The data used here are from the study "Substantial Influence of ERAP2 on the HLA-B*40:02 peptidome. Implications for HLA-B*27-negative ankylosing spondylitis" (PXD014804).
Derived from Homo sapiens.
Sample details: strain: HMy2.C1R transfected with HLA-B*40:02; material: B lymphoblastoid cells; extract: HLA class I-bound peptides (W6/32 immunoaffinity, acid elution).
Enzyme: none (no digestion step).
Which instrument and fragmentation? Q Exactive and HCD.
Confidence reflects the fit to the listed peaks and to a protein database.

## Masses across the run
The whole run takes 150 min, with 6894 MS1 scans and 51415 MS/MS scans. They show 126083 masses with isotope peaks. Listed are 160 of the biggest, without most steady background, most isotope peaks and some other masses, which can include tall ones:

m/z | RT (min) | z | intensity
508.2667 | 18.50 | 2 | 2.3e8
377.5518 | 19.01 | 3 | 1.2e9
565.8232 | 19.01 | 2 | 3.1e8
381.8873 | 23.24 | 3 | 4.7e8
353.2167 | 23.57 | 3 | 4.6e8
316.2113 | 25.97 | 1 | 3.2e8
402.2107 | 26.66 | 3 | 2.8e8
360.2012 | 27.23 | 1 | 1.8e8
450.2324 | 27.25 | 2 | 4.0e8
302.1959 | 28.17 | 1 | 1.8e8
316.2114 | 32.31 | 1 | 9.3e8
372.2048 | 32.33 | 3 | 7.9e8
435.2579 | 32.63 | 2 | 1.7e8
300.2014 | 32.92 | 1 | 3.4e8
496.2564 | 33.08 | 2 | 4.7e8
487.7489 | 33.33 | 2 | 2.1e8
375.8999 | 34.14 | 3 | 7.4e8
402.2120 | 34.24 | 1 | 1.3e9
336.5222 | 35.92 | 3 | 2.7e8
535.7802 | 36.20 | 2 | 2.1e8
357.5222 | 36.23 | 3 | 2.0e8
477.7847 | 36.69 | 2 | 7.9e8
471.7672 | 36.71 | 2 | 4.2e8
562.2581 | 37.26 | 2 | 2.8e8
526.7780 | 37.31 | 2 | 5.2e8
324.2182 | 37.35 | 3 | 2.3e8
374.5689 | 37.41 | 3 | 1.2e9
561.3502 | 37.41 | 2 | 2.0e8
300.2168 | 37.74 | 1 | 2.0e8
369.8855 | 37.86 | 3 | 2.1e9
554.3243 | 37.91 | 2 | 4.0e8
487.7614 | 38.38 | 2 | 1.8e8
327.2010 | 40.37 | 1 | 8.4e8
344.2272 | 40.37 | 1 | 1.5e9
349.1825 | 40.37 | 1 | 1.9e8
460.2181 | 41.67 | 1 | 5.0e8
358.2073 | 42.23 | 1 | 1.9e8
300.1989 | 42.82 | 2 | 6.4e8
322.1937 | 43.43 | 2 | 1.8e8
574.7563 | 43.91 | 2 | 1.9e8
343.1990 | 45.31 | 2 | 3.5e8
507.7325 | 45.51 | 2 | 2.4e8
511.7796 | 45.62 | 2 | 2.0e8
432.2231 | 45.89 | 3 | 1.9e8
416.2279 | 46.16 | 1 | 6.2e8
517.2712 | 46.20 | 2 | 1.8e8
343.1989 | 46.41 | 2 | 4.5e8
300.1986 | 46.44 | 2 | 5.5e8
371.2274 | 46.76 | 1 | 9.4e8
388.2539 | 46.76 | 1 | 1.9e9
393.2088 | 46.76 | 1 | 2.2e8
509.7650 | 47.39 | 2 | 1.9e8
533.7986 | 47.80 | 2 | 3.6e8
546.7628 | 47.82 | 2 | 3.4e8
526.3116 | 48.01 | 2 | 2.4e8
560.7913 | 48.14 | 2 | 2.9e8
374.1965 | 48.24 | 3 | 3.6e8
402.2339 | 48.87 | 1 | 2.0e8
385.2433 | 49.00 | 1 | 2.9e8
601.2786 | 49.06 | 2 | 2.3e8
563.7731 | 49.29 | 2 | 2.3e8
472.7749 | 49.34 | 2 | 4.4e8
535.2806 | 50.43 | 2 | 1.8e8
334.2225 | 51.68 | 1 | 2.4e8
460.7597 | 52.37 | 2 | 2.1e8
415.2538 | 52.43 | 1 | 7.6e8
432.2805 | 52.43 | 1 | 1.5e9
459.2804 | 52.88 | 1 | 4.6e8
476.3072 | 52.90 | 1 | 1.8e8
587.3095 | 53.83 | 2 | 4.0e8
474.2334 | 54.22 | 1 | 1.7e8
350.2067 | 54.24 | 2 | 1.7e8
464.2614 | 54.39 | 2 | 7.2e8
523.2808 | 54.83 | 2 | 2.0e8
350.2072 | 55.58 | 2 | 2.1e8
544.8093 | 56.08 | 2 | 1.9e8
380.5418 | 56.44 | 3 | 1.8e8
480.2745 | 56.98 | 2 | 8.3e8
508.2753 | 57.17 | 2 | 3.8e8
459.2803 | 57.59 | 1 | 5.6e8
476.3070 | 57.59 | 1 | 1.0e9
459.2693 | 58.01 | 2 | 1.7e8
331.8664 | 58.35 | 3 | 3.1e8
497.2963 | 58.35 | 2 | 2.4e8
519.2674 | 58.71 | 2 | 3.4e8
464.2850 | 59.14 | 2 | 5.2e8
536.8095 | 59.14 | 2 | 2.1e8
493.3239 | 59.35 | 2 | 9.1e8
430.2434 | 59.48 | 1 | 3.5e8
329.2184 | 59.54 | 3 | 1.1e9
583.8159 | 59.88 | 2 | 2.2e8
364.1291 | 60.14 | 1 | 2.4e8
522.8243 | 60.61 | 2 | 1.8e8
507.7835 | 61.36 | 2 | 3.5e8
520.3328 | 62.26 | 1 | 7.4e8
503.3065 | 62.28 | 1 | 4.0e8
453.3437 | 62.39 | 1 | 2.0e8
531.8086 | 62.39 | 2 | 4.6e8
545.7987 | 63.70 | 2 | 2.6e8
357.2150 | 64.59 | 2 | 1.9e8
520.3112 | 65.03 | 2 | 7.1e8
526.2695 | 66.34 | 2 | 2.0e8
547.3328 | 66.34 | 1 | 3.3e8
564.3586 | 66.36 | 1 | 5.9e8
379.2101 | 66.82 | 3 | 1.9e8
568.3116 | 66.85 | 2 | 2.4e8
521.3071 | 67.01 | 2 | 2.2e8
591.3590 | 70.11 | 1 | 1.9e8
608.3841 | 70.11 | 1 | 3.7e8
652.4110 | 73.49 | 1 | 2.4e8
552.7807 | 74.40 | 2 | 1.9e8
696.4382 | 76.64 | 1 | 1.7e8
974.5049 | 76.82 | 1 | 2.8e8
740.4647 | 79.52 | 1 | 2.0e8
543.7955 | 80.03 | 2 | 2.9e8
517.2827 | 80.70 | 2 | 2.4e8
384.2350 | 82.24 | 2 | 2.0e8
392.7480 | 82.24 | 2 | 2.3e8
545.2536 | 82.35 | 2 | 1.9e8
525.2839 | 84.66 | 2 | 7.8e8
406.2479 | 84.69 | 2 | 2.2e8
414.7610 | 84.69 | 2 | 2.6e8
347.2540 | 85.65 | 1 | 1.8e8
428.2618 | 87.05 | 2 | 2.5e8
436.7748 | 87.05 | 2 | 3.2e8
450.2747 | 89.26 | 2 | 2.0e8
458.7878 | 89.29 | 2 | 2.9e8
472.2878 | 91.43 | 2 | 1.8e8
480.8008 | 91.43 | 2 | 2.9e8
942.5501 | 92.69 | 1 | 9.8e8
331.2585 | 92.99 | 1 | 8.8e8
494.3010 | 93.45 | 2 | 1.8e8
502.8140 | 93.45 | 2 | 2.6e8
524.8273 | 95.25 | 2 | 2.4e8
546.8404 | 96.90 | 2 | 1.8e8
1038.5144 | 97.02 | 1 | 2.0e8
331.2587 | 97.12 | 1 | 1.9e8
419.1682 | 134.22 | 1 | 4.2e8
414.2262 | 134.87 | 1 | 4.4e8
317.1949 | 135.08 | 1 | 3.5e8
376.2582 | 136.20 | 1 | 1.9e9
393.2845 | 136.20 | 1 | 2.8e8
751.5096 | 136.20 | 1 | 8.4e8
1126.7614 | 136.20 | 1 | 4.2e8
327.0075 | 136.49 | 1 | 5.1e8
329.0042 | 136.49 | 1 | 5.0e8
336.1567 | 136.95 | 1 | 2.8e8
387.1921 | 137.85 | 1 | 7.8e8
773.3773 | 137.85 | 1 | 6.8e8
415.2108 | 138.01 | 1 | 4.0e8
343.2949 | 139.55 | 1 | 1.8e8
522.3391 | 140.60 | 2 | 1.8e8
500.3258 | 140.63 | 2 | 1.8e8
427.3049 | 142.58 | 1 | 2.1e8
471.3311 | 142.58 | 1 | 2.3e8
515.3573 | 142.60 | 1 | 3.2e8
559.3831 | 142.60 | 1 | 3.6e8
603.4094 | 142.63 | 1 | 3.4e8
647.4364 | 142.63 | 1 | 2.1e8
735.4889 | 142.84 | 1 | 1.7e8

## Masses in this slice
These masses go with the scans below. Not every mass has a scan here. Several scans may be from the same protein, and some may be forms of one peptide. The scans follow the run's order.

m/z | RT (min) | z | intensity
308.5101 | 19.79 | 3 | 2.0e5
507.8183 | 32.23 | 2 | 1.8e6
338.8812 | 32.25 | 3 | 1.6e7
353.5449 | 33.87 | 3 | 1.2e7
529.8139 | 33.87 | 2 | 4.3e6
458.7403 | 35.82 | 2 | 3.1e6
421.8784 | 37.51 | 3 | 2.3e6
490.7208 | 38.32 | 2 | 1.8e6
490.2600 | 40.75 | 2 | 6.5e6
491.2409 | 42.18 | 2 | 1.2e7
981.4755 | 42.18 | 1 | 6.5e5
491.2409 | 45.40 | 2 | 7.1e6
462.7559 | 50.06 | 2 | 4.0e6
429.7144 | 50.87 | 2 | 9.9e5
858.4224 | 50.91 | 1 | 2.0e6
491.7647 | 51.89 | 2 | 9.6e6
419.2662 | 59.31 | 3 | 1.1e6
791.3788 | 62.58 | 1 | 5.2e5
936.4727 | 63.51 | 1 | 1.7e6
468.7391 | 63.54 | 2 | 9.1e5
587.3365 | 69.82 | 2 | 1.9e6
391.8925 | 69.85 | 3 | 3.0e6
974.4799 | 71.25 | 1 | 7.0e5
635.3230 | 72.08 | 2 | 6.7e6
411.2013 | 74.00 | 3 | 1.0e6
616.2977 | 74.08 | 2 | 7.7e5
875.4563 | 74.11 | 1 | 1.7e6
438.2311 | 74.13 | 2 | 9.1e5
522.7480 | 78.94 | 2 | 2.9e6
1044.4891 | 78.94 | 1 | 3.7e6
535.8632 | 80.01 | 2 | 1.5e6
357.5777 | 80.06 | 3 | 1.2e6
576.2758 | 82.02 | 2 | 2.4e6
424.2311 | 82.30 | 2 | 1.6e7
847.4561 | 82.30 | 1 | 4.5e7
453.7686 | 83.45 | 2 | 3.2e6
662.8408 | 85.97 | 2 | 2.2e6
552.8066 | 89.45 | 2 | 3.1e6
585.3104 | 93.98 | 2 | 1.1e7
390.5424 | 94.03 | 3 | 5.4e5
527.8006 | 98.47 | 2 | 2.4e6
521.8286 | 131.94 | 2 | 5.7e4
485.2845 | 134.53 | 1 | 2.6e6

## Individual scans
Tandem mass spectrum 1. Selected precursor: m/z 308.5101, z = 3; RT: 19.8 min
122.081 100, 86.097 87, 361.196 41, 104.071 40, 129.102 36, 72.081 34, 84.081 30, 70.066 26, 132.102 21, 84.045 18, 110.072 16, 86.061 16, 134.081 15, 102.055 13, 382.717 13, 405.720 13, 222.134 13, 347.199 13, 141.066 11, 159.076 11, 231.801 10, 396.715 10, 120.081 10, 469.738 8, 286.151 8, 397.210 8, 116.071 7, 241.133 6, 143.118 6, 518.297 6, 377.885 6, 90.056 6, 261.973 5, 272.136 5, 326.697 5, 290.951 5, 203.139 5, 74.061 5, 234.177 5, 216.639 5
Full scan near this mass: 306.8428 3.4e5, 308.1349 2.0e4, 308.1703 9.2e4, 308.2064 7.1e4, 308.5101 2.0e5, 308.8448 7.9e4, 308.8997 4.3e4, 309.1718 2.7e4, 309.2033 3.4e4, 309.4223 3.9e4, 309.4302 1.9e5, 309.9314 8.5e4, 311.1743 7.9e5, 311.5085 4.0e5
Assignments: 72.08 is immonium V, 86.10 is immonium L/I, 110.07 is immonium H, 132.10 is y_1, 203.14 is y_2, 272.14 is b_2, 326.70 is y_6(2+), 361.20 is b_6(2+), 396.72 is b_7(2+)
Best candidate: RDGRVHAL 90%
Source protein: Vacuolar protein sorting-associated protein 11 homolog (VPS11, Q9H270)

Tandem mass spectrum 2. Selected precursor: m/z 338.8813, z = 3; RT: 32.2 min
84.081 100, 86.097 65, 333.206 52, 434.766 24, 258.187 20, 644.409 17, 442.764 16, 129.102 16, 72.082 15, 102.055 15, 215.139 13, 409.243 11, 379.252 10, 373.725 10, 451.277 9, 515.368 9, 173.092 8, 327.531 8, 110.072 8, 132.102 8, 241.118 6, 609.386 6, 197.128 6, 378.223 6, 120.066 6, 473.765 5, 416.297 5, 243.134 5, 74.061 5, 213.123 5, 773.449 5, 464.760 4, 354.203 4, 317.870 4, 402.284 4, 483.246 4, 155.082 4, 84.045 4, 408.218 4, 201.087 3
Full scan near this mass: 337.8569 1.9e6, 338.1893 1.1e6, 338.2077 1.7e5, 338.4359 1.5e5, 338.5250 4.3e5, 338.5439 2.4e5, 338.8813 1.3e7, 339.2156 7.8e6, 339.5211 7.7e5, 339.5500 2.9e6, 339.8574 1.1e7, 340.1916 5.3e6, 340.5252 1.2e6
Assignments: 72.08 is immonium V, 84.05 is immonium E-H2O, 84.08 is immonium K-NH3, 86.10 is immonium L/I, 102.06 is immonium E, 132.10 is y_1, 215.14 is int EL-CO, 241.12 is b_2-NH3, 243.13 is int EL, 258.19 is y_4(2+), 333.21 is precursor-NH3(3+), 354.20 is b_3-NH3, 378.22 is b_6(2+), 379.25 is y_6(2+), 416.30 is y_3, 434.77 is y_7-H2O(2+), 483.25 is b_4-NH3, 515.37 is y_4, 644.41 is y_5
Best candidate: KELEVRKL 99%
Source protein: NADH dehydrogenase [ubiquinone] 1 beta subcomplex subunit 5, mitochondrial (NDUFB5, O43674)

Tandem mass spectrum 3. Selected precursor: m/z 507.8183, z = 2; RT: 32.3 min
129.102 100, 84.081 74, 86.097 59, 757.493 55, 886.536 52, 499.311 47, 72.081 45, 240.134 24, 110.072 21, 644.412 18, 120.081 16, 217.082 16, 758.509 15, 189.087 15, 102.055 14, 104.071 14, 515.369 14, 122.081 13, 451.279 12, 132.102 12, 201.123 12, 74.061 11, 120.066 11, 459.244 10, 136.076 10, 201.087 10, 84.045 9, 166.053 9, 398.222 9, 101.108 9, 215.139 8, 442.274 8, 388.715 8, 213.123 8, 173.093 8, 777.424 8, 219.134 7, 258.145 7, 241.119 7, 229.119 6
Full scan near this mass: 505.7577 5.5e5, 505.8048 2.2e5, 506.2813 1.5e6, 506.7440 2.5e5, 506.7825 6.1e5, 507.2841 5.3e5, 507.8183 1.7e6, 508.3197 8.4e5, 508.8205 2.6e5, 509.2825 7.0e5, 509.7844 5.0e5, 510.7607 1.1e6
The same neutral mass as scan 2, in a different charge state and at about the same time. Recurring here: scan 2's y_1, y_4 and y_5.
Assignments: 72.08 is immonium V, 84.05 is immonium E-H2O, 84.08 is immonium K-NH3, 86.10 is immonium L/I, 101.11 is a_1, 102.06 is immonium E, 132.10 is y_1, 201.12 is int EV-CO, 229.12 is int EV, 240.13 is b_2-H2O, 241.12 is b_2-NH3, 258.15 is b_2, 442.27 is b_7(2+), 499.31 is precursor-NH3(2+), 515.37 is y_4, 644.41 is y_5, 757.49 is y_6, 886.54 is y_7
Best candidate: KELEVRKL 99%
Source protein: NADH dehydrogenase [ubiquinone] 1 beta subcomplex subunit 5, mitochondrial (NDUFB5, O43674)

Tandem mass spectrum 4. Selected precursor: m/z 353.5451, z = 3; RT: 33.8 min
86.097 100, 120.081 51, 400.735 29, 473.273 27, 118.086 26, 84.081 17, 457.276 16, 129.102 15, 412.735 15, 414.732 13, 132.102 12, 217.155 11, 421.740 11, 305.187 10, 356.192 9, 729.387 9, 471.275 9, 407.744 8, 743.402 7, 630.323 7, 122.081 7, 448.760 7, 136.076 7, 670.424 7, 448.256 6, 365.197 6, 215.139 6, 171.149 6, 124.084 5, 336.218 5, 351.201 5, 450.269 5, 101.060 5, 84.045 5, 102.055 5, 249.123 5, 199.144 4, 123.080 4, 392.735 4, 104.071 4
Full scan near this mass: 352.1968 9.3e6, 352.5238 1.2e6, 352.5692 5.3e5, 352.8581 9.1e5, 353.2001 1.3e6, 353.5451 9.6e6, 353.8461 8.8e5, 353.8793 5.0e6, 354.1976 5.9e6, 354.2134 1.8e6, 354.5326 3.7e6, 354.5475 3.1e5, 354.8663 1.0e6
Assignments: 84.05 is immonium E-H2O, 84.08 is immonium K-NH3, 86.10 is immonium L/I, 102.06 is immonium E, 118.09 is y_1, 199.14 is y_2-H2O, 215.14 is a_2, 217.16 is y_2, 412.74 is b_7-H2O(2+), 421.74 is b_7(2+), 471.28 is b_8(2+), 473.27 is y_8(2+), 743.40 is b_6
Best candidate: LERESKVVV 95%
Source protein: Sorting nexin-3 (SNX3, O60493)

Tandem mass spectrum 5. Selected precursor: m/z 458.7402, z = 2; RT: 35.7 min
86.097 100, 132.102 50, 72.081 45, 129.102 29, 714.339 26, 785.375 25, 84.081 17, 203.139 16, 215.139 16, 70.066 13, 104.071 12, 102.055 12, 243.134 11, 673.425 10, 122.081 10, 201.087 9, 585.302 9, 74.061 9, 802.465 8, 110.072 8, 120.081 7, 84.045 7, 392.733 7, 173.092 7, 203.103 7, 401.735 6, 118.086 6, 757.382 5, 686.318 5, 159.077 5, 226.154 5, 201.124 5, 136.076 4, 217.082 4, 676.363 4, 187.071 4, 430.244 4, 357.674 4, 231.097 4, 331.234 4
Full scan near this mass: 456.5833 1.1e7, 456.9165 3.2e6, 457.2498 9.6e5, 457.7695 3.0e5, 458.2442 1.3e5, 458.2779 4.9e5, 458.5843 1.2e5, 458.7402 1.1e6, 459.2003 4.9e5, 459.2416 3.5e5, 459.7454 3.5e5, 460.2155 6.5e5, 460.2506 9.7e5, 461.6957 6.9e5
Assignments: 72.08 is immonium V, 84.05 is immonium E-H2O, 86.10 is immonium L/I, 102.06 is immonium E, 132.10 is y_1, 173.09 is int AE-CO, 201.09 is int AE, 201.12 is a_2, 203.14 is y_2, 357.67 is b_6(2+), 585.30 is b_5, 714.34 is b_6, 757.38 is a_7, 785.38 is b_7
Best candidate: VERAEEAL 85%
Source protein: NPC intracellular cholesterol transporter 1 (NPC1, O15118)

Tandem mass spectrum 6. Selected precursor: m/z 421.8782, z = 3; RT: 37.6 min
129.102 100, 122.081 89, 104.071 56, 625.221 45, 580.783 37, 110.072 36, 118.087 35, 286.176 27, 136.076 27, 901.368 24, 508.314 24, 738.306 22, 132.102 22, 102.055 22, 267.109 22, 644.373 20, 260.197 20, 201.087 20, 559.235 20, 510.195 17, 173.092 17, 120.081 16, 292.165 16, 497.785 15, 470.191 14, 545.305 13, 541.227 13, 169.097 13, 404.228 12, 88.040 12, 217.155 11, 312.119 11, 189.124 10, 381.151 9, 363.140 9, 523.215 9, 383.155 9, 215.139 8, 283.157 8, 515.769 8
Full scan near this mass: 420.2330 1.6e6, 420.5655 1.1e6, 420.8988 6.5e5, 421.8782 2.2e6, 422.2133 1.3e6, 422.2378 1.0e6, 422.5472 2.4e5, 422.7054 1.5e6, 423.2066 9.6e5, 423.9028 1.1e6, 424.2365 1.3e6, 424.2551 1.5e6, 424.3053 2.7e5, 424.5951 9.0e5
Assignments: none made
Best candidate: unidentified

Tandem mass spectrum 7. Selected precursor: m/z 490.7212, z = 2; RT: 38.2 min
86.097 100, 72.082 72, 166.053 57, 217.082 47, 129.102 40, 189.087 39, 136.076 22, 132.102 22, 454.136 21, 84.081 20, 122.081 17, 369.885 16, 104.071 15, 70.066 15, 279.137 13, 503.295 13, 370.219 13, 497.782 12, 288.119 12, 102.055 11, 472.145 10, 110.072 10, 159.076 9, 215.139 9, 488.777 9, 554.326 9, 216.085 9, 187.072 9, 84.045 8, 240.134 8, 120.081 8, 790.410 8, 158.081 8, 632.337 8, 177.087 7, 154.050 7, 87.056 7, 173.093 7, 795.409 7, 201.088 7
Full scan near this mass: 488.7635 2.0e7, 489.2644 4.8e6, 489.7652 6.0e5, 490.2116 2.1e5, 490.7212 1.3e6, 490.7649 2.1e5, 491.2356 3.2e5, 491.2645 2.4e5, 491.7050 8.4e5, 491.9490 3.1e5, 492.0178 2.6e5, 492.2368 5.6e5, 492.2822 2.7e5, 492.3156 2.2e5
Assignments: 72.08 is immonium V, 84.05 is immonium E-H2O, 86.10 is immonium L/I, 87.06 is immonium N, 102.06 is immonium E, 159.08 is int AS, 166.05 is y_1, 173.09 is int EA-CO, 189.09 is a_2, 201.09 is int EA, 215.14 is y_2-CH4SO, 217.08 is b_2, 279.14 is y_2, 288.12 is b_3
Best candidate: SEASVNNLM[Oxidation] 99%
Source protein: Mediator of RNA polymerase II transcription subunit 24 (MED24, O75448)

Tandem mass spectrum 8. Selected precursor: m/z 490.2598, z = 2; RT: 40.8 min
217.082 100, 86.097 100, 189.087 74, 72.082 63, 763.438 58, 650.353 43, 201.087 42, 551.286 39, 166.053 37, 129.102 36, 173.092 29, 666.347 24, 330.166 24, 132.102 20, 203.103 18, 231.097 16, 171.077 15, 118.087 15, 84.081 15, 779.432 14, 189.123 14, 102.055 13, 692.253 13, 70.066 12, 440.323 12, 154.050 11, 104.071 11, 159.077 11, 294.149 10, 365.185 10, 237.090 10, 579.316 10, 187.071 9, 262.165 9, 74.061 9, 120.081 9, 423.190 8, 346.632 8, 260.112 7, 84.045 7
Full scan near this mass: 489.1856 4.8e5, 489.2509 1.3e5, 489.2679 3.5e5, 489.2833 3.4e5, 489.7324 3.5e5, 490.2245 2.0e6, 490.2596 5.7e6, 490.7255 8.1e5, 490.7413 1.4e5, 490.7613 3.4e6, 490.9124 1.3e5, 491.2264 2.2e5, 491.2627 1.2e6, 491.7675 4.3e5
Assignments: 72.08 is immonium V, 84.05 is immonium E-H2O, 84.08 is immonium K-NH3, 86.10 is immonium L/I, 102.06 is immonium E, 159.08 is int SA, 166.05 is y_1, 173.09 is y_2-CH4SO, 189.09 is a_2, 217.08 is b_2, 237.09 is y_2, 330.17 is b_3, 423.19 is y_4, 440.32 is int LVKV, 551.29 is y_5, 650.35 is y_6, 763.44 is y_7
Best candidate: SELVKVSAM[Oxidation] 99%
Source protein: Mediator of RNA polymerase II transcription subunit 24 (MED24, O75448)

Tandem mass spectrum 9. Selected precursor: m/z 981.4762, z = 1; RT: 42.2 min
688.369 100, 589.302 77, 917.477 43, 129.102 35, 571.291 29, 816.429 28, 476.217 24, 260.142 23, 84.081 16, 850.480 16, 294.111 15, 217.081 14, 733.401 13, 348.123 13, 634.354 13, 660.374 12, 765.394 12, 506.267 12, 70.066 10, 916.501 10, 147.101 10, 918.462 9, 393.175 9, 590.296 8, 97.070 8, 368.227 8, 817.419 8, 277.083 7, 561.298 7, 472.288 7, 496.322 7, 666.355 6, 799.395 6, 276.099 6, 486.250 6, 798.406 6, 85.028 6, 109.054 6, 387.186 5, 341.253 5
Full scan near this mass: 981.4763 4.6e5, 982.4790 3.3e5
Assignments: 84.08 is immonium K-NH3, 217.08 is b_2, 260.14 is int MK, 276.10 is y_2-H2O, 294.11 is y_2, 341.25 is int KLV, 348.12 is b_3, 393.18 is y_3, 476.22 is b_4, 506.27 is y_4, 571.29 is b_5-H2O, 589.30 is b_5, 634.35 is y_5, 660.37 is a_6, 688.37 is b_6, 765.39 is y_6, 798.41 is b_7-H2O, 799.40 is b_7-NH3, 816.43 is b_7, 917.48 is precursor-CH4SO
Best candidate: SEMKLVQM[Oxidation] 99%
Source protein: Mediator of RNA polymerase II transcription subunit 24 (MED24, O75448)

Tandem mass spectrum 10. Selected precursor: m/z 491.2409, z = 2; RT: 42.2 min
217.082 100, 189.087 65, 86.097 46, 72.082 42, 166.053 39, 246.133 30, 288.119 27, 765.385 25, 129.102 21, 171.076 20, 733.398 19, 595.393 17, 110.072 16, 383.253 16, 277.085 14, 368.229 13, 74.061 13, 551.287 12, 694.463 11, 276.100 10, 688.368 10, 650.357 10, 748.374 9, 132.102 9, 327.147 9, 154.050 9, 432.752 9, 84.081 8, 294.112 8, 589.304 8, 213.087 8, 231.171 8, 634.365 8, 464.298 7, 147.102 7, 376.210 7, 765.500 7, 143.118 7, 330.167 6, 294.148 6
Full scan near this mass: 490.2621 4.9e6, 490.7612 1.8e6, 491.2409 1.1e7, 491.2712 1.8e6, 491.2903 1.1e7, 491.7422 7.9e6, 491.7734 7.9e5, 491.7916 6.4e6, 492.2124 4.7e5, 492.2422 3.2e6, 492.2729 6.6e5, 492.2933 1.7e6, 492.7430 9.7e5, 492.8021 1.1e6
Same neutral mass as scan 9, in a different charge state and at about the same time. Recurring here: that scan's b_2, b_5, b_6, y_2 and y_5.
Assignments: 72.08 is immonium V, 84.08 is immonium K-NH3, 86.10 is immonium L/I, 166.05 is y_1, 189.09 is a_2, 217.08 is b_2, 276.10 is y_2-H2O, 277.09 is y_2-NH3, 294.11 is y_2, 589.30 is b_5, 634.37 is y_5, 688.37 is b_6, 748.37 is y_6-NH3
Best candidate: SEMKLVQM[Oxidation] 99%
Source protein: Mediator of RNA polymerase II transcription subunit 24 (MED24, O75448)
Looks chimeric with: TDAVVKHVL, 2+, precursor 491.29. Ions: 132.10 is y_1, 231.17 is y_2, 288.12 is b_3, 368.23 is y_3, 595.39 is y_5, 694.46 is y_6, 765.50 is y_7

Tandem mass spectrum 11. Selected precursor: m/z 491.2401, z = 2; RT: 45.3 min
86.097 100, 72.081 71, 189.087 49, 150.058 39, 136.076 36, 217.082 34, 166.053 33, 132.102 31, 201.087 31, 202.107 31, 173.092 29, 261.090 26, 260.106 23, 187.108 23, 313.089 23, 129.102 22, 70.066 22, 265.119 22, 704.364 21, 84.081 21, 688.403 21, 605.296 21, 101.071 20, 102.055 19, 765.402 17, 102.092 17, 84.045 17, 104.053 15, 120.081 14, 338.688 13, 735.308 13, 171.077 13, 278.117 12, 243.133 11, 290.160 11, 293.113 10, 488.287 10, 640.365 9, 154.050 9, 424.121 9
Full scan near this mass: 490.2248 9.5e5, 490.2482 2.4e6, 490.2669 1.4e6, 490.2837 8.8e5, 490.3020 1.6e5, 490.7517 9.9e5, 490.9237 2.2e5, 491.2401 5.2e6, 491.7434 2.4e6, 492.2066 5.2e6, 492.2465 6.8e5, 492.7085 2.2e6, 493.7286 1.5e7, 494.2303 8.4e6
Assignments: 72.08 is immonium V, 84.05 is immonium E-H2O, 84.08 is immonium K-NH3, 86.10 is immonium L/I, 101.07 is immonium Q, 102.06 is immonium E, 104.05 is immonium M, 150.06 is y_1, 189.09 is a_2, 217.08 is b_2, 260.11 is y_2-H2O, 261.09 is y_2-NH3, 278.12 is y_2, 488.29 is int M[Oxidation]KLV, 605.30 is b_5, 640.37 is b_6-CH4SO, 704.36 is b_6, 765.40 is y_6
Best candidate: SEM[Oxidation]KLVQM 99%
Source protein: Mediator of RNA polymerase II transcription subunit 24 (MED24, O75448)

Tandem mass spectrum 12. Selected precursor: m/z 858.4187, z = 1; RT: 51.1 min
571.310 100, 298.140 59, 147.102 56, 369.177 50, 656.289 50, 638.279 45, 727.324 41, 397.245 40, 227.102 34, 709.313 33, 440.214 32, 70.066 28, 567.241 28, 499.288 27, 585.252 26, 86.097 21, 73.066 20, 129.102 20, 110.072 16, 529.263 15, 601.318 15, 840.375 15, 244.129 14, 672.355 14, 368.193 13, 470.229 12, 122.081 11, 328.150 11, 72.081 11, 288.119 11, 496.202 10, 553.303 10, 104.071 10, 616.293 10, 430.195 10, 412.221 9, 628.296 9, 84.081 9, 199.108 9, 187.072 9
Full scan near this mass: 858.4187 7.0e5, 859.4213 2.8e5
Assignments: 70.07 is immonium P, 86.10 is immonium L/I, 187.07 is b_2, 199.11 is int TP, 227.10 is int PE, 288.12 is b_3, 298.14 is int PEA, 328.15 is int ETP, 369.18 is int PEAA, 440.21 is int PEAAA, 496.20 is b_5-H2O, 553.30 is y_6-H2O, 567.24 is b_6-H2O, 571.31 is y_6, 585.25 is b_6, 628.30 is a_7, 638.28 is b_7-H2O, 656.29 is b_7, 672.36 is y_7, 709.31 is b_8-H2O, 727.32 is b_8
Best candidate: GETPEAAAL 99%
Source protein: ADP-sugar pyrophosphatase (NUDT5, Q9UKK9)

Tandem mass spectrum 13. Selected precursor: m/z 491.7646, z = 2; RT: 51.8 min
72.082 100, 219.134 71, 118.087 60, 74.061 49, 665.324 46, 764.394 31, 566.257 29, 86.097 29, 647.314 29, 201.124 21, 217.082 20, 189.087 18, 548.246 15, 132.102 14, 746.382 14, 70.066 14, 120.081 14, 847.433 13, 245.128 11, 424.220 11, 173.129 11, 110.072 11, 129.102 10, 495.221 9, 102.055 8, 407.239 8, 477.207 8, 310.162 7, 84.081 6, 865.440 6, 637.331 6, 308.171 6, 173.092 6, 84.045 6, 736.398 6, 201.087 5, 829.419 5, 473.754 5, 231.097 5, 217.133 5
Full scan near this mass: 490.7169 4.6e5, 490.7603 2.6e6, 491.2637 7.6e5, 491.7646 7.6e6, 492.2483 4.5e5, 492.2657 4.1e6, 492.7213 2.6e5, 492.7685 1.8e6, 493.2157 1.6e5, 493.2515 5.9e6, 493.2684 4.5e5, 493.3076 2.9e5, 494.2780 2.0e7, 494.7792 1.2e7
Assignments: 72.08 is immonium V, 74.06 is immonium T, 84.05 is immonium E-H2O, 102.06 is a_1, 110.07 is immonium H, 118.09 is y_1, 201.12 is y_2-H2O, 219.13 is y_2, 231.10 is a_2, 308.17 is int VHA, 407.24 is int VHAV, 424.22 is b_8-H2O(2+), 477.21 is b_4-H2O, 495.22 is b_4, 548.25 is b_5-H2O, 566.26 is b_5, 637.33 is a_6, 647.31 is b_6-H2O, 665.32 is b_6, 736.40 is a_7, 746.38 is b_7-H2O, 764.39 is b_7, 847.43 is b_8-H2O, 865.44 is b_8
Best candidate: EEVHAVVTV 99%
Source protein: AP-2 complex subunit sigma (AP2S1, P53680)

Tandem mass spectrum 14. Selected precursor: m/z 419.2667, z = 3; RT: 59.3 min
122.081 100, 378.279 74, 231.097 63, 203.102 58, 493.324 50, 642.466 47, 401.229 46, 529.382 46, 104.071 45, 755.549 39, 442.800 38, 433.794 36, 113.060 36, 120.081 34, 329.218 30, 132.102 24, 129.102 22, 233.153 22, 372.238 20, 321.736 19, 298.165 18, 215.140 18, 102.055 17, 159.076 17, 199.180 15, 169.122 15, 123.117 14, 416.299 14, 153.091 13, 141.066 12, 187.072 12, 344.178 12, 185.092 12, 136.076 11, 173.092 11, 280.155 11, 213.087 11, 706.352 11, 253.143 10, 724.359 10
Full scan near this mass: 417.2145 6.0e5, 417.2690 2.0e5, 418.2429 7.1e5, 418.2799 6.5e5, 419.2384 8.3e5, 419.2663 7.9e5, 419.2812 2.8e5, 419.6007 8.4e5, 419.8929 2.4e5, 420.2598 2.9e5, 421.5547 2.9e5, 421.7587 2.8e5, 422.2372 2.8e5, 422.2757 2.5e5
Assignments: none made
Best candidate: unknown

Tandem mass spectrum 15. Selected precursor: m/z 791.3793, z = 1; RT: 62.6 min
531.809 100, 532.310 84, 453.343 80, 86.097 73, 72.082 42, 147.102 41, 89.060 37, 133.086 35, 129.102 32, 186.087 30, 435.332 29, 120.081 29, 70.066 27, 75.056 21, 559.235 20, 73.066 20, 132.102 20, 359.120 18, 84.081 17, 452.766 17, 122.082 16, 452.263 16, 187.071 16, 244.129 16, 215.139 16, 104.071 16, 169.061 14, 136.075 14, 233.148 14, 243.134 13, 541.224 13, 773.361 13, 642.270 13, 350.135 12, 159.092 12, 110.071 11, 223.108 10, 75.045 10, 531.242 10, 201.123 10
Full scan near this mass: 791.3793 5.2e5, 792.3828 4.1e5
Assignments: 86.10 is immonium L/I, 132.10 is y_1, 187.07 is b_2, 215.14 is y_2-H2O, 233.15 is y_2, 359.12 is b_4, 531.24 is a_6, 541.22 is b_6-H2O, 559.24 is b_6, 642.27 is b_7-H2O, 773.36 is precursor-H2O
Best candidate: GEGDSLTL 95%
Source protein: Metal cation symporter ZIP14 (SLC39A14, Q15043)

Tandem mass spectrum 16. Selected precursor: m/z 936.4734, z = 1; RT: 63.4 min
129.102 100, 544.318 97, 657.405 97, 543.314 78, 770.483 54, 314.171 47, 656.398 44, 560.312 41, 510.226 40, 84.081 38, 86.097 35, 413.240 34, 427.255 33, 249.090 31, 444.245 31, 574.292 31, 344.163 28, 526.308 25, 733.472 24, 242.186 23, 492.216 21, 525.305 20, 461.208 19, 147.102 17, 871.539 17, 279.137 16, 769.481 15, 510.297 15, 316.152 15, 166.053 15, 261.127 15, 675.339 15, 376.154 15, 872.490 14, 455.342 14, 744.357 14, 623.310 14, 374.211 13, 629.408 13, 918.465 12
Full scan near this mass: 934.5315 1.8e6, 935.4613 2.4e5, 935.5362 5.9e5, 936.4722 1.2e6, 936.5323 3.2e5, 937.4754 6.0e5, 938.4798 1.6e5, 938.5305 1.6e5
Assignments: 86.10 is immonium L/I, 314.17 is b_3, 374.21 is int LLM[Oxidation], 427.26 is b_4, 492.22 is y_5-H2O, 510.23 is y_5, 574.29 is b_5, 623.31 is y_6, 675.34 is b_6, 744.36 is b_7-H2O, 918.47 is precursor-H2O
Best candidate: AELLM[Oxidation]TSGV 99%
Source protein: CCR4-NOT transcription complex subunit 8 (CNOT8, Q9UFF9) (or a close relative)

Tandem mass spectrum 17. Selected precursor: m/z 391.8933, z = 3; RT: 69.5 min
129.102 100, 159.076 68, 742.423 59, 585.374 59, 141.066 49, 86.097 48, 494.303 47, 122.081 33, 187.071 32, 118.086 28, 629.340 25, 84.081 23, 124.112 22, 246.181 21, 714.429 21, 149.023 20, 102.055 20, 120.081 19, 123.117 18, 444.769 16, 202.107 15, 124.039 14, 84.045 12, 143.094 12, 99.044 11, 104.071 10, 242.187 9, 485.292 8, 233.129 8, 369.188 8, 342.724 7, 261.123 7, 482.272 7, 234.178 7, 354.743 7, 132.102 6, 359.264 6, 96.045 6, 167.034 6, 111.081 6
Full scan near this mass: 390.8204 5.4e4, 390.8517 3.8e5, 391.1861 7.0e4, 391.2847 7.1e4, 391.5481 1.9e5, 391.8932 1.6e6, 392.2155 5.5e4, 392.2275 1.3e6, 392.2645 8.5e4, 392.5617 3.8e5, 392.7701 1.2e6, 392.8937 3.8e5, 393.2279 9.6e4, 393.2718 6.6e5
Assignments: 84.05 is immonium E-H2O, 84.08 is immonium K-NH3, 86.10 is immonium L/I, 102.06 is immonium E, 118.09 is y_1, 120.08 is immonium F, 159.08 is a_2, 187.07 is b_2, 246.18 is y_2, 359.26 is y_3, 369.19 is int PRD, 482.27 is int PRDI, 494.30 is y_8(2+), 629.34 is int PRDIF, 742.42 is int PRDIFL
Best candidate: GEPRDIFLKV 90%
Source protein: Nephrocystin-4 (NPHP4, O75161)

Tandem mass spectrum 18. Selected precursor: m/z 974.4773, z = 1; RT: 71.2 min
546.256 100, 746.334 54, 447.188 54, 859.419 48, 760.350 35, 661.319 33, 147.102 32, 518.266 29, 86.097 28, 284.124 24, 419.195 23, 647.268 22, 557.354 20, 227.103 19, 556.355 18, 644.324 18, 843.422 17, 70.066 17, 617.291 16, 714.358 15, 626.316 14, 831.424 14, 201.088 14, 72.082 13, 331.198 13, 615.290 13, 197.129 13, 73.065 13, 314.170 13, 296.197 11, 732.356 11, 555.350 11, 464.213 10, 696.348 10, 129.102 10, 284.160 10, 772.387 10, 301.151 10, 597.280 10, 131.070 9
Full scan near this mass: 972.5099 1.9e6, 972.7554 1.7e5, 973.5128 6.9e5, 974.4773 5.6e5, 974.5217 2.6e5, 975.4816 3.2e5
Assignments: 70.07 is immonium P, 72.08 is immonium V, 86.10 is immonium L/I, 197.13 is y_2-H2O, 201.09 is b_2, 284.12 is int PEG, 314.17 is b_3, 447.19 is int PEGY, 546.26 is y_5-H2O, 661.32 is y_6, 732.36 is a_7, 760.35 is b_7, 831.42 is a_8, 859.42 is b_8
Best candidate: AEIPEGYVP 90%
Source protein: NADH dehydrogenase [ubiquinone] 1 beta subcomplex subunit 5, mitochondrial (NDUFB5, O43674)

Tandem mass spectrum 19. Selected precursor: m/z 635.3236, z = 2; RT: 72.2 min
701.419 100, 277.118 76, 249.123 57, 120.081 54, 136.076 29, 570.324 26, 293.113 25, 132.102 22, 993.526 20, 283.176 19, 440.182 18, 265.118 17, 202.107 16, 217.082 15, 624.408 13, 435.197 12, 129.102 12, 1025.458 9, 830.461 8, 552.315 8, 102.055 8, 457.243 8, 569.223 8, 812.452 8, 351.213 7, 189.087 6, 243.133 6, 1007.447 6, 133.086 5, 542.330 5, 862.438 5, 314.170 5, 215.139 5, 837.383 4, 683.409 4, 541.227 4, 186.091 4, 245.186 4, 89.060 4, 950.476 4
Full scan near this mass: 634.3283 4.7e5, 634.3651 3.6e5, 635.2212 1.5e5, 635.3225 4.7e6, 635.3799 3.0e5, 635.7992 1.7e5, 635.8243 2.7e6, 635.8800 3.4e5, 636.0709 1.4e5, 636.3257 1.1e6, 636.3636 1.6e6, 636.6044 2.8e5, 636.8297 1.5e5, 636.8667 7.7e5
Assignments: 102.06 is immonium E, 120.08 is immonium F, 132.10 is y_1, 136.08 is immonium Y, 245.19 is y_2, 249.12 is a_2, 265.12 is int EY-CO, 277.12 is b_2, 283.18 is int PGK, 293.11 is int EY, 351.21 is y_7(2+), 440.18 is b_3, 457.24 is int PGKSS, 541.23 is a_4, 569.22 is b_4, 570.32 is int PGKSSI, 683.41 is y_7-H2O, 701.42 is y_7, 812.45 is y_8-H2O, 830.46 is y_8, 993.53 is y_9, 1007.45 is b_9-H2O, 1025.46 is b_9
Best candidate: FEYEPGKSSIL 99%
Source protein: Sorbin and SH3 domain-containing protein 2 (SORBS2, O94875)

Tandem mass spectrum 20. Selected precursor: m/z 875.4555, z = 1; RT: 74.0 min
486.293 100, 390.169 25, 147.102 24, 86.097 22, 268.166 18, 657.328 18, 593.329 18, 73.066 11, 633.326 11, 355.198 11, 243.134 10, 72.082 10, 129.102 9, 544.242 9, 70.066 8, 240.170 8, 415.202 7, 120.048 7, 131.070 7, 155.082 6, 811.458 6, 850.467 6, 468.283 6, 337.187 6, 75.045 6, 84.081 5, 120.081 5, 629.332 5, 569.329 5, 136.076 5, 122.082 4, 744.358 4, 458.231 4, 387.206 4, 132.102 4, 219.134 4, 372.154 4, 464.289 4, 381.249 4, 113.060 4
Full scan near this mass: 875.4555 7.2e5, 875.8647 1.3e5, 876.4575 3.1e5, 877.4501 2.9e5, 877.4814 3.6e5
Assignments: 70.07 is immonium P, 86.10 is immonium L/I, 132.10 is y_1, 155.08 is int PG, 219.13 is y_2, 243.13 is b_2, 268.17 is int PGI, 355.20 is int PGIS, 390.17 is b_3, 415.20 is int M[Oxidation]PGI, 468.28 is y_5-H2O, 486.29 is y_5, 544.24 is b_5, 569.33 is y_6-CH4SO, 593.33 is b_6-CH4SO, 629.33 is a_6, 633.33 is y_6, 657.33 is b_6, 744.36 is b_7, 811.46 is precursor-CH4SO
Best candidate: LEM[Oxidation]PGISL 99%
Source protein: Triokinase/FMN cyclase (TKFC, Q3LXA3)

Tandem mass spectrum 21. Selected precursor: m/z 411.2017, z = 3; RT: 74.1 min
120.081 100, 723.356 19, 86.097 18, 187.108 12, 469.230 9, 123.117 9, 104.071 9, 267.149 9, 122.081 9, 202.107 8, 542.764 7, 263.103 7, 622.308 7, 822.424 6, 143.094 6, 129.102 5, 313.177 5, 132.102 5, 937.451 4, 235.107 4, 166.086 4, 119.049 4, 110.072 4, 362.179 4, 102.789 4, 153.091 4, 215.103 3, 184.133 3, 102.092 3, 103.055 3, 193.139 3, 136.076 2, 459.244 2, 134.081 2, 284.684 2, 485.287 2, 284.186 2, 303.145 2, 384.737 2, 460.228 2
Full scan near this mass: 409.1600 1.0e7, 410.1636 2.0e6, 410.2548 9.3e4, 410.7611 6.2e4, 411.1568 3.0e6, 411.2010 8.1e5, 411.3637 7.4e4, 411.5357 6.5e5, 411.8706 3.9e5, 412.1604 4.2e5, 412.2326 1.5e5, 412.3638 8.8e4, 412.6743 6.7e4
Assignments: 110.07 is immonium H, 120.08 is immonium F, 136.08 is immonium Y, 166.09 is y_1, 187.11 is int DV-CO, 215.10 is int DV, 235.11 is int FD-CO, 263.10 is int FD, 267.15 is a_2, 303.15 is y_2, 362.18 is y_5(2+), 459.24 is y_3, 460.23 is y_7-H2O(2+), 469.23 is y_7(2+), 542.76 is y_8(2+), 622.31 is y_4, 723.36 is y_5, 822.42 is y_6, 937.45 is y_7
Best candidate: FFDVTYRHF 99%
Source protein: Nephrocystin-4 (NPHP4, O75161)

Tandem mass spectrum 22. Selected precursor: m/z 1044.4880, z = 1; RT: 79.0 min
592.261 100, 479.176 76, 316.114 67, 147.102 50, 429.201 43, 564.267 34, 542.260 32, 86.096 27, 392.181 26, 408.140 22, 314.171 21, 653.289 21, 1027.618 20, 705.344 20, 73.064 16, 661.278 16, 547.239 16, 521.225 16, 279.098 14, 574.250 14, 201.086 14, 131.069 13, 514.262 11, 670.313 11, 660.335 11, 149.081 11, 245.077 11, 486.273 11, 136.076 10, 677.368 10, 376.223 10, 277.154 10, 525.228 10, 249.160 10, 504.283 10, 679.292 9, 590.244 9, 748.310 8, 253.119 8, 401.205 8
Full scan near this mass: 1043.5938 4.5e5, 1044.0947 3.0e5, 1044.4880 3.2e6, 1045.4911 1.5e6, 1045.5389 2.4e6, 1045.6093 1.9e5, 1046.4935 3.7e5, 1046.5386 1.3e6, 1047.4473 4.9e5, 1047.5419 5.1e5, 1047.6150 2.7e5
Assignments: 86.10 is immonium L/I, 136.08 is immonium Y, 249.16 is a_2, 253.12 is y_2, 277.15 is b_2, 314.17 is int EAI, 316.11 is int DEA, 392.18 is b_3, 401.21 is int EAIS, 408.14 is int YDE, 429.20 is int DEAI, 479.18 is int YDEA, 521.23 is b_4, 564.27 is a_5, 574.25 is b_5-H2O, 592.26 is b_5, 705.34 is b_6
Best candidate: IYDEAISSF 95%
Source protein: Tubulin epsilon chain (TUBE1, Q9UJT0)

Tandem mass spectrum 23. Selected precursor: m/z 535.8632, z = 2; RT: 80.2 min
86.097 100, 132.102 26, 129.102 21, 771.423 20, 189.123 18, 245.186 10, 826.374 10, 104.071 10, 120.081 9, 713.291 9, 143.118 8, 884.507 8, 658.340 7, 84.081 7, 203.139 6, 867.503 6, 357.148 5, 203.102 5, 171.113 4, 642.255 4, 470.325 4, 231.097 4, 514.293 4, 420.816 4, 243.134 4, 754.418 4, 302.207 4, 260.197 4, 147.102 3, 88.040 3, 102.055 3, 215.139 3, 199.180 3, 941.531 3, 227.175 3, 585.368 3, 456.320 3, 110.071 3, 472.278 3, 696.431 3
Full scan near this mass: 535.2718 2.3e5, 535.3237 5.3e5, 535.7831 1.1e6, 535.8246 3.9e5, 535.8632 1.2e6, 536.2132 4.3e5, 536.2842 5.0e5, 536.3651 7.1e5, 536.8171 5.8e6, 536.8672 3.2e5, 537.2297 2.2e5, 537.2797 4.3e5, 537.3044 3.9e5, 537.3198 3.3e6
Assignments: 84.08 is immonium K-NH3, 86.10 is immonium L/I, 102.06 is immonium E, 132.10 is y_1, 203.10 is a_2, 227.18 is y_2-H2O, 231.10 is b_2, 245.19 is y_2, 420.82 is y_7(2+), 472.28 is b_4, 696.43 is b_6-NH3
Best candidate: TEKILKILL 99%
Source protein: Metal cation symporter ZIP14 (SLC39A14, Q15043)
Looks chimeric with: KEIASEIIGL, 2+, precursor 536.82. Ions: 189.12 is y_2, 302.21 is y_3, 658.34 is b_6, 771.42 is b_7, 884.51 is b_8, 941.53 is b_9

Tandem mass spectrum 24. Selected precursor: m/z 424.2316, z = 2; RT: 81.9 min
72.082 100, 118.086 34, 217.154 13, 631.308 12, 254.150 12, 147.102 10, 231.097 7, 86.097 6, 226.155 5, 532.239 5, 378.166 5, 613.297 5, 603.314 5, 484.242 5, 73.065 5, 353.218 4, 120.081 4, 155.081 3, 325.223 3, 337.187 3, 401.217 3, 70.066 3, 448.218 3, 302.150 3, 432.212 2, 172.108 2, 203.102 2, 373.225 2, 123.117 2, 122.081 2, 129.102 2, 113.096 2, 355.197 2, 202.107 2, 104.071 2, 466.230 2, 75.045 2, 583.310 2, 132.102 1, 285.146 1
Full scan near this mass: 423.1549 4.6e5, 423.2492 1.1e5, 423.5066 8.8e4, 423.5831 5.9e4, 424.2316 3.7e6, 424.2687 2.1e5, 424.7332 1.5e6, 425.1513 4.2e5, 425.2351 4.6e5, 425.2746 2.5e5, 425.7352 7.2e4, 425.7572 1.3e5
Assignments: 70.07 is immonium P, 72.08 is immonium V, 118.09 is y_1, 120.08 is immonium F, 155.08 is int PG, 203.10 is a_2, 217.15 is y_2, 231.10 is b_2, 254.15 is int PGV, 302.15 is int FPG, 353.22 is int PGVV, 378.17 is b_3, 401.22 is int FPGV, 532.24 is b_5, 603.31 is a_6, 613.30 is b_6-H2O, 631.31 is b_6
Best candidate: TEFPGVVV 99%
Source protein: CCR4-NOT transcription complex subunit 8 (CNOT8, Q9UFF9)

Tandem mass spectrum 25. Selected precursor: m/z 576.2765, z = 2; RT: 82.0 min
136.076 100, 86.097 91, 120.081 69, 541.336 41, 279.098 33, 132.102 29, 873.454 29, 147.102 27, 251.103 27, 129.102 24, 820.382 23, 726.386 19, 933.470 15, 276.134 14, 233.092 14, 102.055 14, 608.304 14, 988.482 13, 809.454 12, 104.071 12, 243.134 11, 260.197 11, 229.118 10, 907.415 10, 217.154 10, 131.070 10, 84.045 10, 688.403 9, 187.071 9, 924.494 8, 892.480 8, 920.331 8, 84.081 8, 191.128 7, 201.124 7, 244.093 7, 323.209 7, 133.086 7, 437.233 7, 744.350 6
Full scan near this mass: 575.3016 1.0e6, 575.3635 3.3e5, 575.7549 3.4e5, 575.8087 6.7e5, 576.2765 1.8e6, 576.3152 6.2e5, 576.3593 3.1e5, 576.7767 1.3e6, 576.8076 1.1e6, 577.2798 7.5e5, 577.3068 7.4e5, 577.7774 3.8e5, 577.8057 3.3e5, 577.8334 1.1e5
Assignments: 84.08 is immonium K-NH3, 86.10 is immonium L/I, 120.08 is immonium F, 132.10 is y_1, 136.08 is immonium Y, 251.10 is a_2, 260.20 is y_2, 279.10 is b_2, 437.23 is y_7(2+), 726.39 is y_6, 809.45 is y_7-CH4SO, 873.45 is y_7, 988.48 is y_8
Best candidate: YDFGYM[Oxidation]VKL 99%
Source protein: CCR4-NOT transcription complex subunit 8 (CNOT8, Q9UFF9)

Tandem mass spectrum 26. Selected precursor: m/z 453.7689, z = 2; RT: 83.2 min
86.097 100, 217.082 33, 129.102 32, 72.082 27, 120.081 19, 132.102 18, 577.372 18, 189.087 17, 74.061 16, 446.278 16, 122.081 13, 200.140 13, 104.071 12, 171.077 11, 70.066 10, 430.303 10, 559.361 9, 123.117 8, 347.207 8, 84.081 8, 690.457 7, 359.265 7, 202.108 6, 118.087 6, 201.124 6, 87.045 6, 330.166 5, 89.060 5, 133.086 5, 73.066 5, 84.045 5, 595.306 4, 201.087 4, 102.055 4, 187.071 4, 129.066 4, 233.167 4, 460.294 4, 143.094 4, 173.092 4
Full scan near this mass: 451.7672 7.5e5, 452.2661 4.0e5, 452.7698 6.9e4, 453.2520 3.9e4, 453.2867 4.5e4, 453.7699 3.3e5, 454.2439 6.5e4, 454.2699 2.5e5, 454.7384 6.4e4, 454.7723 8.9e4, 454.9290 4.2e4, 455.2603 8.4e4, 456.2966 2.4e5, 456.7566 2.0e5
Assignments: 72.08 is immonium V, 74.06 is a_1, 84.08 is immonium K-NH3, 86.10 is immonium L/I, 120.08 is immonium F, 132.10 is y_1, 189.09 is a_2, 200.14 is int AK, 217.08 is b_2, 330.17 is b_3, 347.21 is int FAK, 359.27 is y_3, 430.30 is y_4, 446.28 is int FAKV, 460.29 is int IFAK, 577.37 is y_5, 690.46 is y_6
Best candidate: TDIFAKVL 98%
Source protein: Mediator of RNA polymerase II transcription subunit 24 (MED24, O75448)

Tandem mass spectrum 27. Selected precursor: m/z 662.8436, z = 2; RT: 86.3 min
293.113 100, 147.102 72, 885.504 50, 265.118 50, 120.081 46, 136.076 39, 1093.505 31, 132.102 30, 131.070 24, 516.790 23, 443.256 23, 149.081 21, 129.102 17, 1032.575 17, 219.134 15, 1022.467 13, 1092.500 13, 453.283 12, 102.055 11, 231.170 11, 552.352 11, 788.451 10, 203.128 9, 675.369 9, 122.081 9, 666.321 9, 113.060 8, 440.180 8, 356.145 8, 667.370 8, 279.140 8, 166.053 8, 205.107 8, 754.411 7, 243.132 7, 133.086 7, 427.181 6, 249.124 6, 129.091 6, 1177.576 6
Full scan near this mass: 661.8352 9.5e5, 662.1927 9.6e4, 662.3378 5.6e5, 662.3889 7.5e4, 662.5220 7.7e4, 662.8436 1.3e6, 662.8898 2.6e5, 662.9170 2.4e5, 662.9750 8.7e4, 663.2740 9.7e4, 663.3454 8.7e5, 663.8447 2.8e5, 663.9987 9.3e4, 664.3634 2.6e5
Assignments: 102.06 is immonium E, 120.08 is immonium F, 132.10 is y_1, 136.08 is immonium Y, 219.13 is y_2, 265.12 is a_2, 293.11 is b_2, 440.18 is b_3, 443.26 is y_8(2+), 453.28 is int PLNK, 516.79 is y_9(2+), 552.35 is int PLNKV, 675.37 is y_6, 788.45 is y_7, 885.50 is y_8, 1032.58 is y_9
Best candidate: YEFPLNKVDSL 99%
Source protein: tRNA (adenine(58)-N(1))-methyltransferase non-catalytic subunit TRM6 (TRMT6, Q9UJA5)

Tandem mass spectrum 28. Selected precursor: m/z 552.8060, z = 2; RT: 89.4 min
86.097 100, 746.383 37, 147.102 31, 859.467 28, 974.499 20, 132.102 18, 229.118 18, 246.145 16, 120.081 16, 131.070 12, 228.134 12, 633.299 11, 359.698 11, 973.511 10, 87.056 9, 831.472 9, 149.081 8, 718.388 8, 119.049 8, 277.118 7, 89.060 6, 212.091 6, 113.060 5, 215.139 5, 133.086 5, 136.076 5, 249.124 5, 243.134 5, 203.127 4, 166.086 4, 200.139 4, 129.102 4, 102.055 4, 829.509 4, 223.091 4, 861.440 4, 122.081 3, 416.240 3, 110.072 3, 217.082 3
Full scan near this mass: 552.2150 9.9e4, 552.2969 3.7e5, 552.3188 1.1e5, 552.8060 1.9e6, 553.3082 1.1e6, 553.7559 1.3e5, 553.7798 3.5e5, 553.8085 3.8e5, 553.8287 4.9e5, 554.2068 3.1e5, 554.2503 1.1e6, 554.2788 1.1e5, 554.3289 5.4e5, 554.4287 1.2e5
Assignments: 86.10 is immonium L/I, 87.06 is immonium N, 102.06 is immonium E, 120.08 is immonium F, 132.10 is y_1, 228.13 is y_2-H2O, 229.12 is y_2-NH3, 246.15 is y_2, 249.12 is int EF-CO, 277.12 is int EF, 633.30 is b_5, 718.39 is a_6, 746.38 is b_6, 831.47 is a_7, 859.47 is b_7, 973.51 is b_8
Best candidate: AEREFILNL 99%
Source protein: Neurolysin, mitochondrial (NLN, Q9BYT8)

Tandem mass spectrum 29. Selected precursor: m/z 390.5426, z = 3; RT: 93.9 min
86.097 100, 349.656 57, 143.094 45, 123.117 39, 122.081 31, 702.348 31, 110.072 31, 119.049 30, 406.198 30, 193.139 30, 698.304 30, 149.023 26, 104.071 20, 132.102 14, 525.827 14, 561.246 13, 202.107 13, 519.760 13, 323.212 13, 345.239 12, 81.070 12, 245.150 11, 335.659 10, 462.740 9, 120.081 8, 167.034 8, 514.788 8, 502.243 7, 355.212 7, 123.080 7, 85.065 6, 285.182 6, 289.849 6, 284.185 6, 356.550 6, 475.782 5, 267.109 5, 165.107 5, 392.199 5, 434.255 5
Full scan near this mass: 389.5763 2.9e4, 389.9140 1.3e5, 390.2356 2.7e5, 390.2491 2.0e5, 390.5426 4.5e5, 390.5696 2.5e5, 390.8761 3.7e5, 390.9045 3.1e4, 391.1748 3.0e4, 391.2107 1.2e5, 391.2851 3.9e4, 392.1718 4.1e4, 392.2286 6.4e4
Assignments: 86.10 is immonium L/I, 110.07 is immonium H, 120.08 is immonium F, 132.10 is y_1, 267.11 is b_2, 349.66 is b_5(2+), 406.20 is b_6(2+), 462.74 is b_7(2+), 519.76 is b_8(2+), 561.25 is b_4, 698.30 is b_5
Best candidate: HEFFHILNL 99%
Source protein: CCR4-NOT transcription complex subunit 8 (CNOT8, Q9UFF9)

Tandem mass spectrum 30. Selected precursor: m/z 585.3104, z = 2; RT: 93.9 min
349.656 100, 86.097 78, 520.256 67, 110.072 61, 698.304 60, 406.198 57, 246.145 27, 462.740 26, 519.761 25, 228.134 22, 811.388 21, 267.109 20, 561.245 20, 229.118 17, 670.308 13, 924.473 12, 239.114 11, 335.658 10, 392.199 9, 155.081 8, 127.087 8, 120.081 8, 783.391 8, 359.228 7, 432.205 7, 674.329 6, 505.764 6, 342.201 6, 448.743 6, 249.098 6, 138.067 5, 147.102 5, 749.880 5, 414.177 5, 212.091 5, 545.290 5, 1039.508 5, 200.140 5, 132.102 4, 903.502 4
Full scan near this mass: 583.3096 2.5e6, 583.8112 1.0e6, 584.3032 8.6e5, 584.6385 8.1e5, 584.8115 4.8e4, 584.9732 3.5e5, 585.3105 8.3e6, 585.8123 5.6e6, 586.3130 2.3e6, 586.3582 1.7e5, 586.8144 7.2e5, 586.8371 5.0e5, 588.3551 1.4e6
The same neutral mass as scan 29, at another charge and at about the same time. Shared peaks include that scan's b_2, b_4, b_5, b_5(2+), b_6(2+), b_7(2+), b_8(2+) and y_1.
Assignments: 86.10 is immonium L/I, 110.07 is immonium H, 120.08 is immonium F, 132.10 is y_1, 228.13 is y_2-H2O, 229.12 is y_2-NH3, 239.11 is a_2, 246.15 is y_2, 249.10 is b_2-H2O, 267.11 is b_2, 342.20 is y_3-NH3, 349.66 is b_5(2+), 359.23 is y_3, 406.20 is b_6(2+), 414.18 is b_3, 432.21 is int FFH, 462.74 is b_7(2+), 519.76 is b_8(2+), 545.29 is int FFHI, 561.25 is b_4, 670.31 is a_5, 698.30 is b_5, 783.39 is a_6, 811.39 is b_6, 903.50 is y_7, 924.47 is b_7
Best candidate: HEFFHILNL 99%
Source protein: CCR4-NOT transcription complex subunit 8 (CNOT8, Q9UFF9)

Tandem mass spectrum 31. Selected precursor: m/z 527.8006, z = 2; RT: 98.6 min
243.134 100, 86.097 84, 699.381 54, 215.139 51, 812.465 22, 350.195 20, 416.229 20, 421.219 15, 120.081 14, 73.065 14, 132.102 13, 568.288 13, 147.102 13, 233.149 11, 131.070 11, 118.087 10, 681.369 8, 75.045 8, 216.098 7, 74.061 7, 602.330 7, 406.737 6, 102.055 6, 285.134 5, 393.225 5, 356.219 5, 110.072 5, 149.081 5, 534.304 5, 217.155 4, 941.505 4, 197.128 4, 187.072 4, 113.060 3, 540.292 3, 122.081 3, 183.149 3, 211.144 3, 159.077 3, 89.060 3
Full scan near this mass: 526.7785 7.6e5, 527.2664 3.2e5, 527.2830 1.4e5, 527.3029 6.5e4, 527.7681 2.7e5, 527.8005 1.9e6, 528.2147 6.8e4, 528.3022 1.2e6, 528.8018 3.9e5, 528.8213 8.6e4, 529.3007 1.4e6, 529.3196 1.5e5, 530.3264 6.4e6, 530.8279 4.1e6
Assignments: 86.10 is immonium L/I, 102.06 is immonium E, 110.07 is immonium H, 120.08 is immonium F, 132.10 is y_1, 183.15 is int LP-CO, 211.14 is int LP, 215.14 is a_2, 243.13 is b_2, 285.13 is int HF, 350.20 is y_6(2+), 356.22 is b_3, 406.74 is y_7(2+), 416.23 is y_3, 421.22 is int PSVH, 568.29 is int PSVHF, 602.33 is y_5, 681.37 is y_6-H2O, 699.38 is y_6, 812.47 is y_7, 941.51 is y_8
Best candidate: LELPSVHFL 99%
Source protein: Vacuolar protein sorting-associated protein 11 homolog (VPS11, Q9H270)

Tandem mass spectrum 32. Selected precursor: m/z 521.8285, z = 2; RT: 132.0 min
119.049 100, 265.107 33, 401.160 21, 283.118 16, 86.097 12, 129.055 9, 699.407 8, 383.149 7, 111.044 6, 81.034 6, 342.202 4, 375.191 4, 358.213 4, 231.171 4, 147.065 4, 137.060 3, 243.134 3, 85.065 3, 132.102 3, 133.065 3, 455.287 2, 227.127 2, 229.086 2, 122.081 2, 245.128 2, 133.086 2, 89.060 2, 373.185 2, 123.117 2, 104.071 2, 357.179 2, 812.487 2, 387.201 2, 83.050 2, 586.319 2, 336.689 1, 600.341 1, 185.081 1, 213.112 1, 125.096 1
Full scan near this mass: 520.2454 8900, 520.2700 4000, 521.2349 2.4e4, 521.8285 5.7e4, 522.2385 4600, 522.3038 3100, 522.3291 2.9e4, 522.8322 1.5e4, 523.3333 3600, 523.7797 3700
Assignments: 86.10 is immonium L/I, 132.10 is y_1, 231.17 is y_2, 243.13 is b_2, 342.20 is b_3, 455.29 is b_4, 699.41 is b_6, 812.49 is b_7
Best candidate: IEVIPFLVL 90%
Source protein: NPC intracellular cholesterol transporter 1 (NPC1, O15118)

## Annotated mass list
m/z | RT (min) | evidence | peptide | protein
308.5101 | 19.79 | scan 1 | RDGRVHAL | VPS11
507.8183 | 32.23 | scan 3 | KELEVRKL | NDUFB5
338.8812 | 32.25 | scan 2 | KELEVRKL | NDUFB5
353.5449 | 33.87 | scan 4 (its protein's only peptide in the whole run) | LERESKVVV | SNX3 (rests on one peptide)
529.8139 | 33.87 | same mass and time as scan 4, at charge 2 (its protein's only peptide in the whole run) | LERESKVVV | SNX3 (rests on one peptide)
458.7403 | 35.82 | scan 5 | VERAEEAL | NPC1
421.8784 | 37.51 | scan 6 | no label | -
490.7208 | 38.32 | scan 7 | SEASVNNLM[Oxidation] | MED24
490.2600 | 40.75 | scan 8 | SELVKVSAM[Oxidation] | MED24
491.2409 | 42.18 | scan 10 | SEMKLVQM[Oxidation] | MED24
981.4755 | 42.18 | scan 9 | SEMKLVQM[Oxidation] | MED24
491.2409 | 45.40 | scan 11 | SEM[Oxidation]KLVQM | MED24
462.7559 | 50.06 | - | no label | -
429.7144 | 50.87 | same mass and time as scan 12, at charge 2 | GETPEAAAL | NUDT5
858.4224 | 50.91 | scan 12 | GETPEAAAL | NUDT5
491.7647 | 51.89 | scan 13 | EEVHAVVTV | AP2S1
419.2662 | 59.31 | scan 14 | no label | -
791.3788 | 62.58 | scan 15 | GEGDSLTL | SLC39A14
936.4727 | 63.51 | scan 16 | AELLM[Oxidation]TSGV | CNOT8 (or a close relative)
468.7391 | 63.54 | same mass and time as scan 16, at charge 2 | AELLM[Oxidation]TSGV | CNOT8 (or a close relative)
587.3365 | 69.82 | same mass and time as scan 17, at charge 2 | GEPRDIFLKV | NPHP4
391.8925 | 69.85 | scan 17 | GEPRDIFLKV | NPHP4
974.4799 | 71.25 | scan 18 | AEIPEGYVP | NDUFB5
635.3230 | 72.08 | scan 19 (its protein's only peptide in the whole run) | FEYEPGKSSIL | SORBS2 (rests on one peptide)
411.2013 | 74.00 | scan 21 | FFDVTYRHF | NPHP4
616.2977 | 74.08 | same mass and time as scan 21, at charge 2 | FFDVTYRHF | NPHP4
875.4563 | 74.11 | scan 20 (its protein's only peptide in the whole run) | LEM[Oxidation]PGISL | TKFC (rests on one peptide)
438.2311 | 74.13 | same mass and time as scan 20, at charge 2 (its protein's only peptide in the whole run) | LEM[Oxidation]PGISL | TKFC (rests on one peptide)
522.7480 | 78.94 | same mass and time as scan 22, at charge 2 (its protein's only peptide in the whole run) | IYDEAISSF | TUBE1 (rests on one peptide)
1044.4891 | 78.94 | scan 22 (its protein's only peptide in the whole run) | IYDEAISSF | TUBE1 (rests on one peptide)
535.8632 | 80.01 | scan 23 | TEKILKILL | SLC39A14
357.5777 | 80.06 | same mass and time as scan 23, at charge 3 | TEKILKILL | SLC39A14
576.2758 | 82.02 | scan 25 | YDFGYM[Oxidation]VKL | CNOT8
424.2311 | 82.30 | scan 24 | TEFPGVVV | CNOT8
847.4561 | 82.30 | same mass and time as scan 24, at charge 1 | TEFPGVVV | CNOT8
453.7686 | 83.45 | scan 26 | TDIFAKVL | MED24
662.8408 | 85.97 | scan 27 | YEFPLNKVDSL | TRMT6
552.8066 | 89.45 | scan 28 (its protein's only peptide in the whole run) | AEREFILNL | NLN (rests on one peptide)
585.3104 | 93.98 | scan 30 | HEFFHILNL | CNOT8
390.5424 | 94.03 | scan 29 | HEFFHILNL | CNOT8
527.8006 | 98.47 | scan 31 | LELPSVHFL | VPS11
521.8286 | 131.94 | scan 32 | IEVIPFLVL | NPC1
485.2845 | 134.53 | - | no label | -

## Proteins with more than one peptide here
- Scans 1 and 31: 2 peptides of Vacuolar protein sorting-associated protein 11 homolog (VPS11, Q9H270). These scans cover residues 345-352 and 829-837 of its 941 residues.
- Scans 2, 3 and 18: 2 peptides of NADH dehydrogenase [ubiquinone] 1 beta subcomplex subunit 5, mitochondrial (NDUFB5, O43674). These scans cover residues 99-107 and 152-159 of its 189 residues.
- Scans 5 and 32: 2 peptides of NPC intracellular cholesterol transporter 1 (NPC1, O15118). These scans cover residues 687-695 and 1184-1191 of its 1278 residues.
- Scans 7, 8, 9, 10, 11 and 26: 4 peptides of Mediator of RNA polymerase II transcription subunit 24 (MED24, O75448). These scans cover residues 374-382, 565-572, 712-719 and 953-961 of its 989 residues.
- Scans 15 and 23: 2 peptides of Metal cation symporter ZIP14 (SLC39A14, Q15043). These scans cover residues 52-59 and 237-245 of its 492 residues.
- Scans 16, 24, 25, 29 and 30: 4 peptides of CCR4-NOT transcription complex subunit 8 (CNOT8, Q9UFF9). These scans cover residues 41-48, 137-145, 160-168 and 179-187 of its 292 residues. 1 of the peptides could also come from a close relative.
- Scans 17 and 21: 2 peptides of Nephrocystin-4 (NPHP4, O75161). These scans cover residues 62-70 and 1189-1198 of its 1426 residues.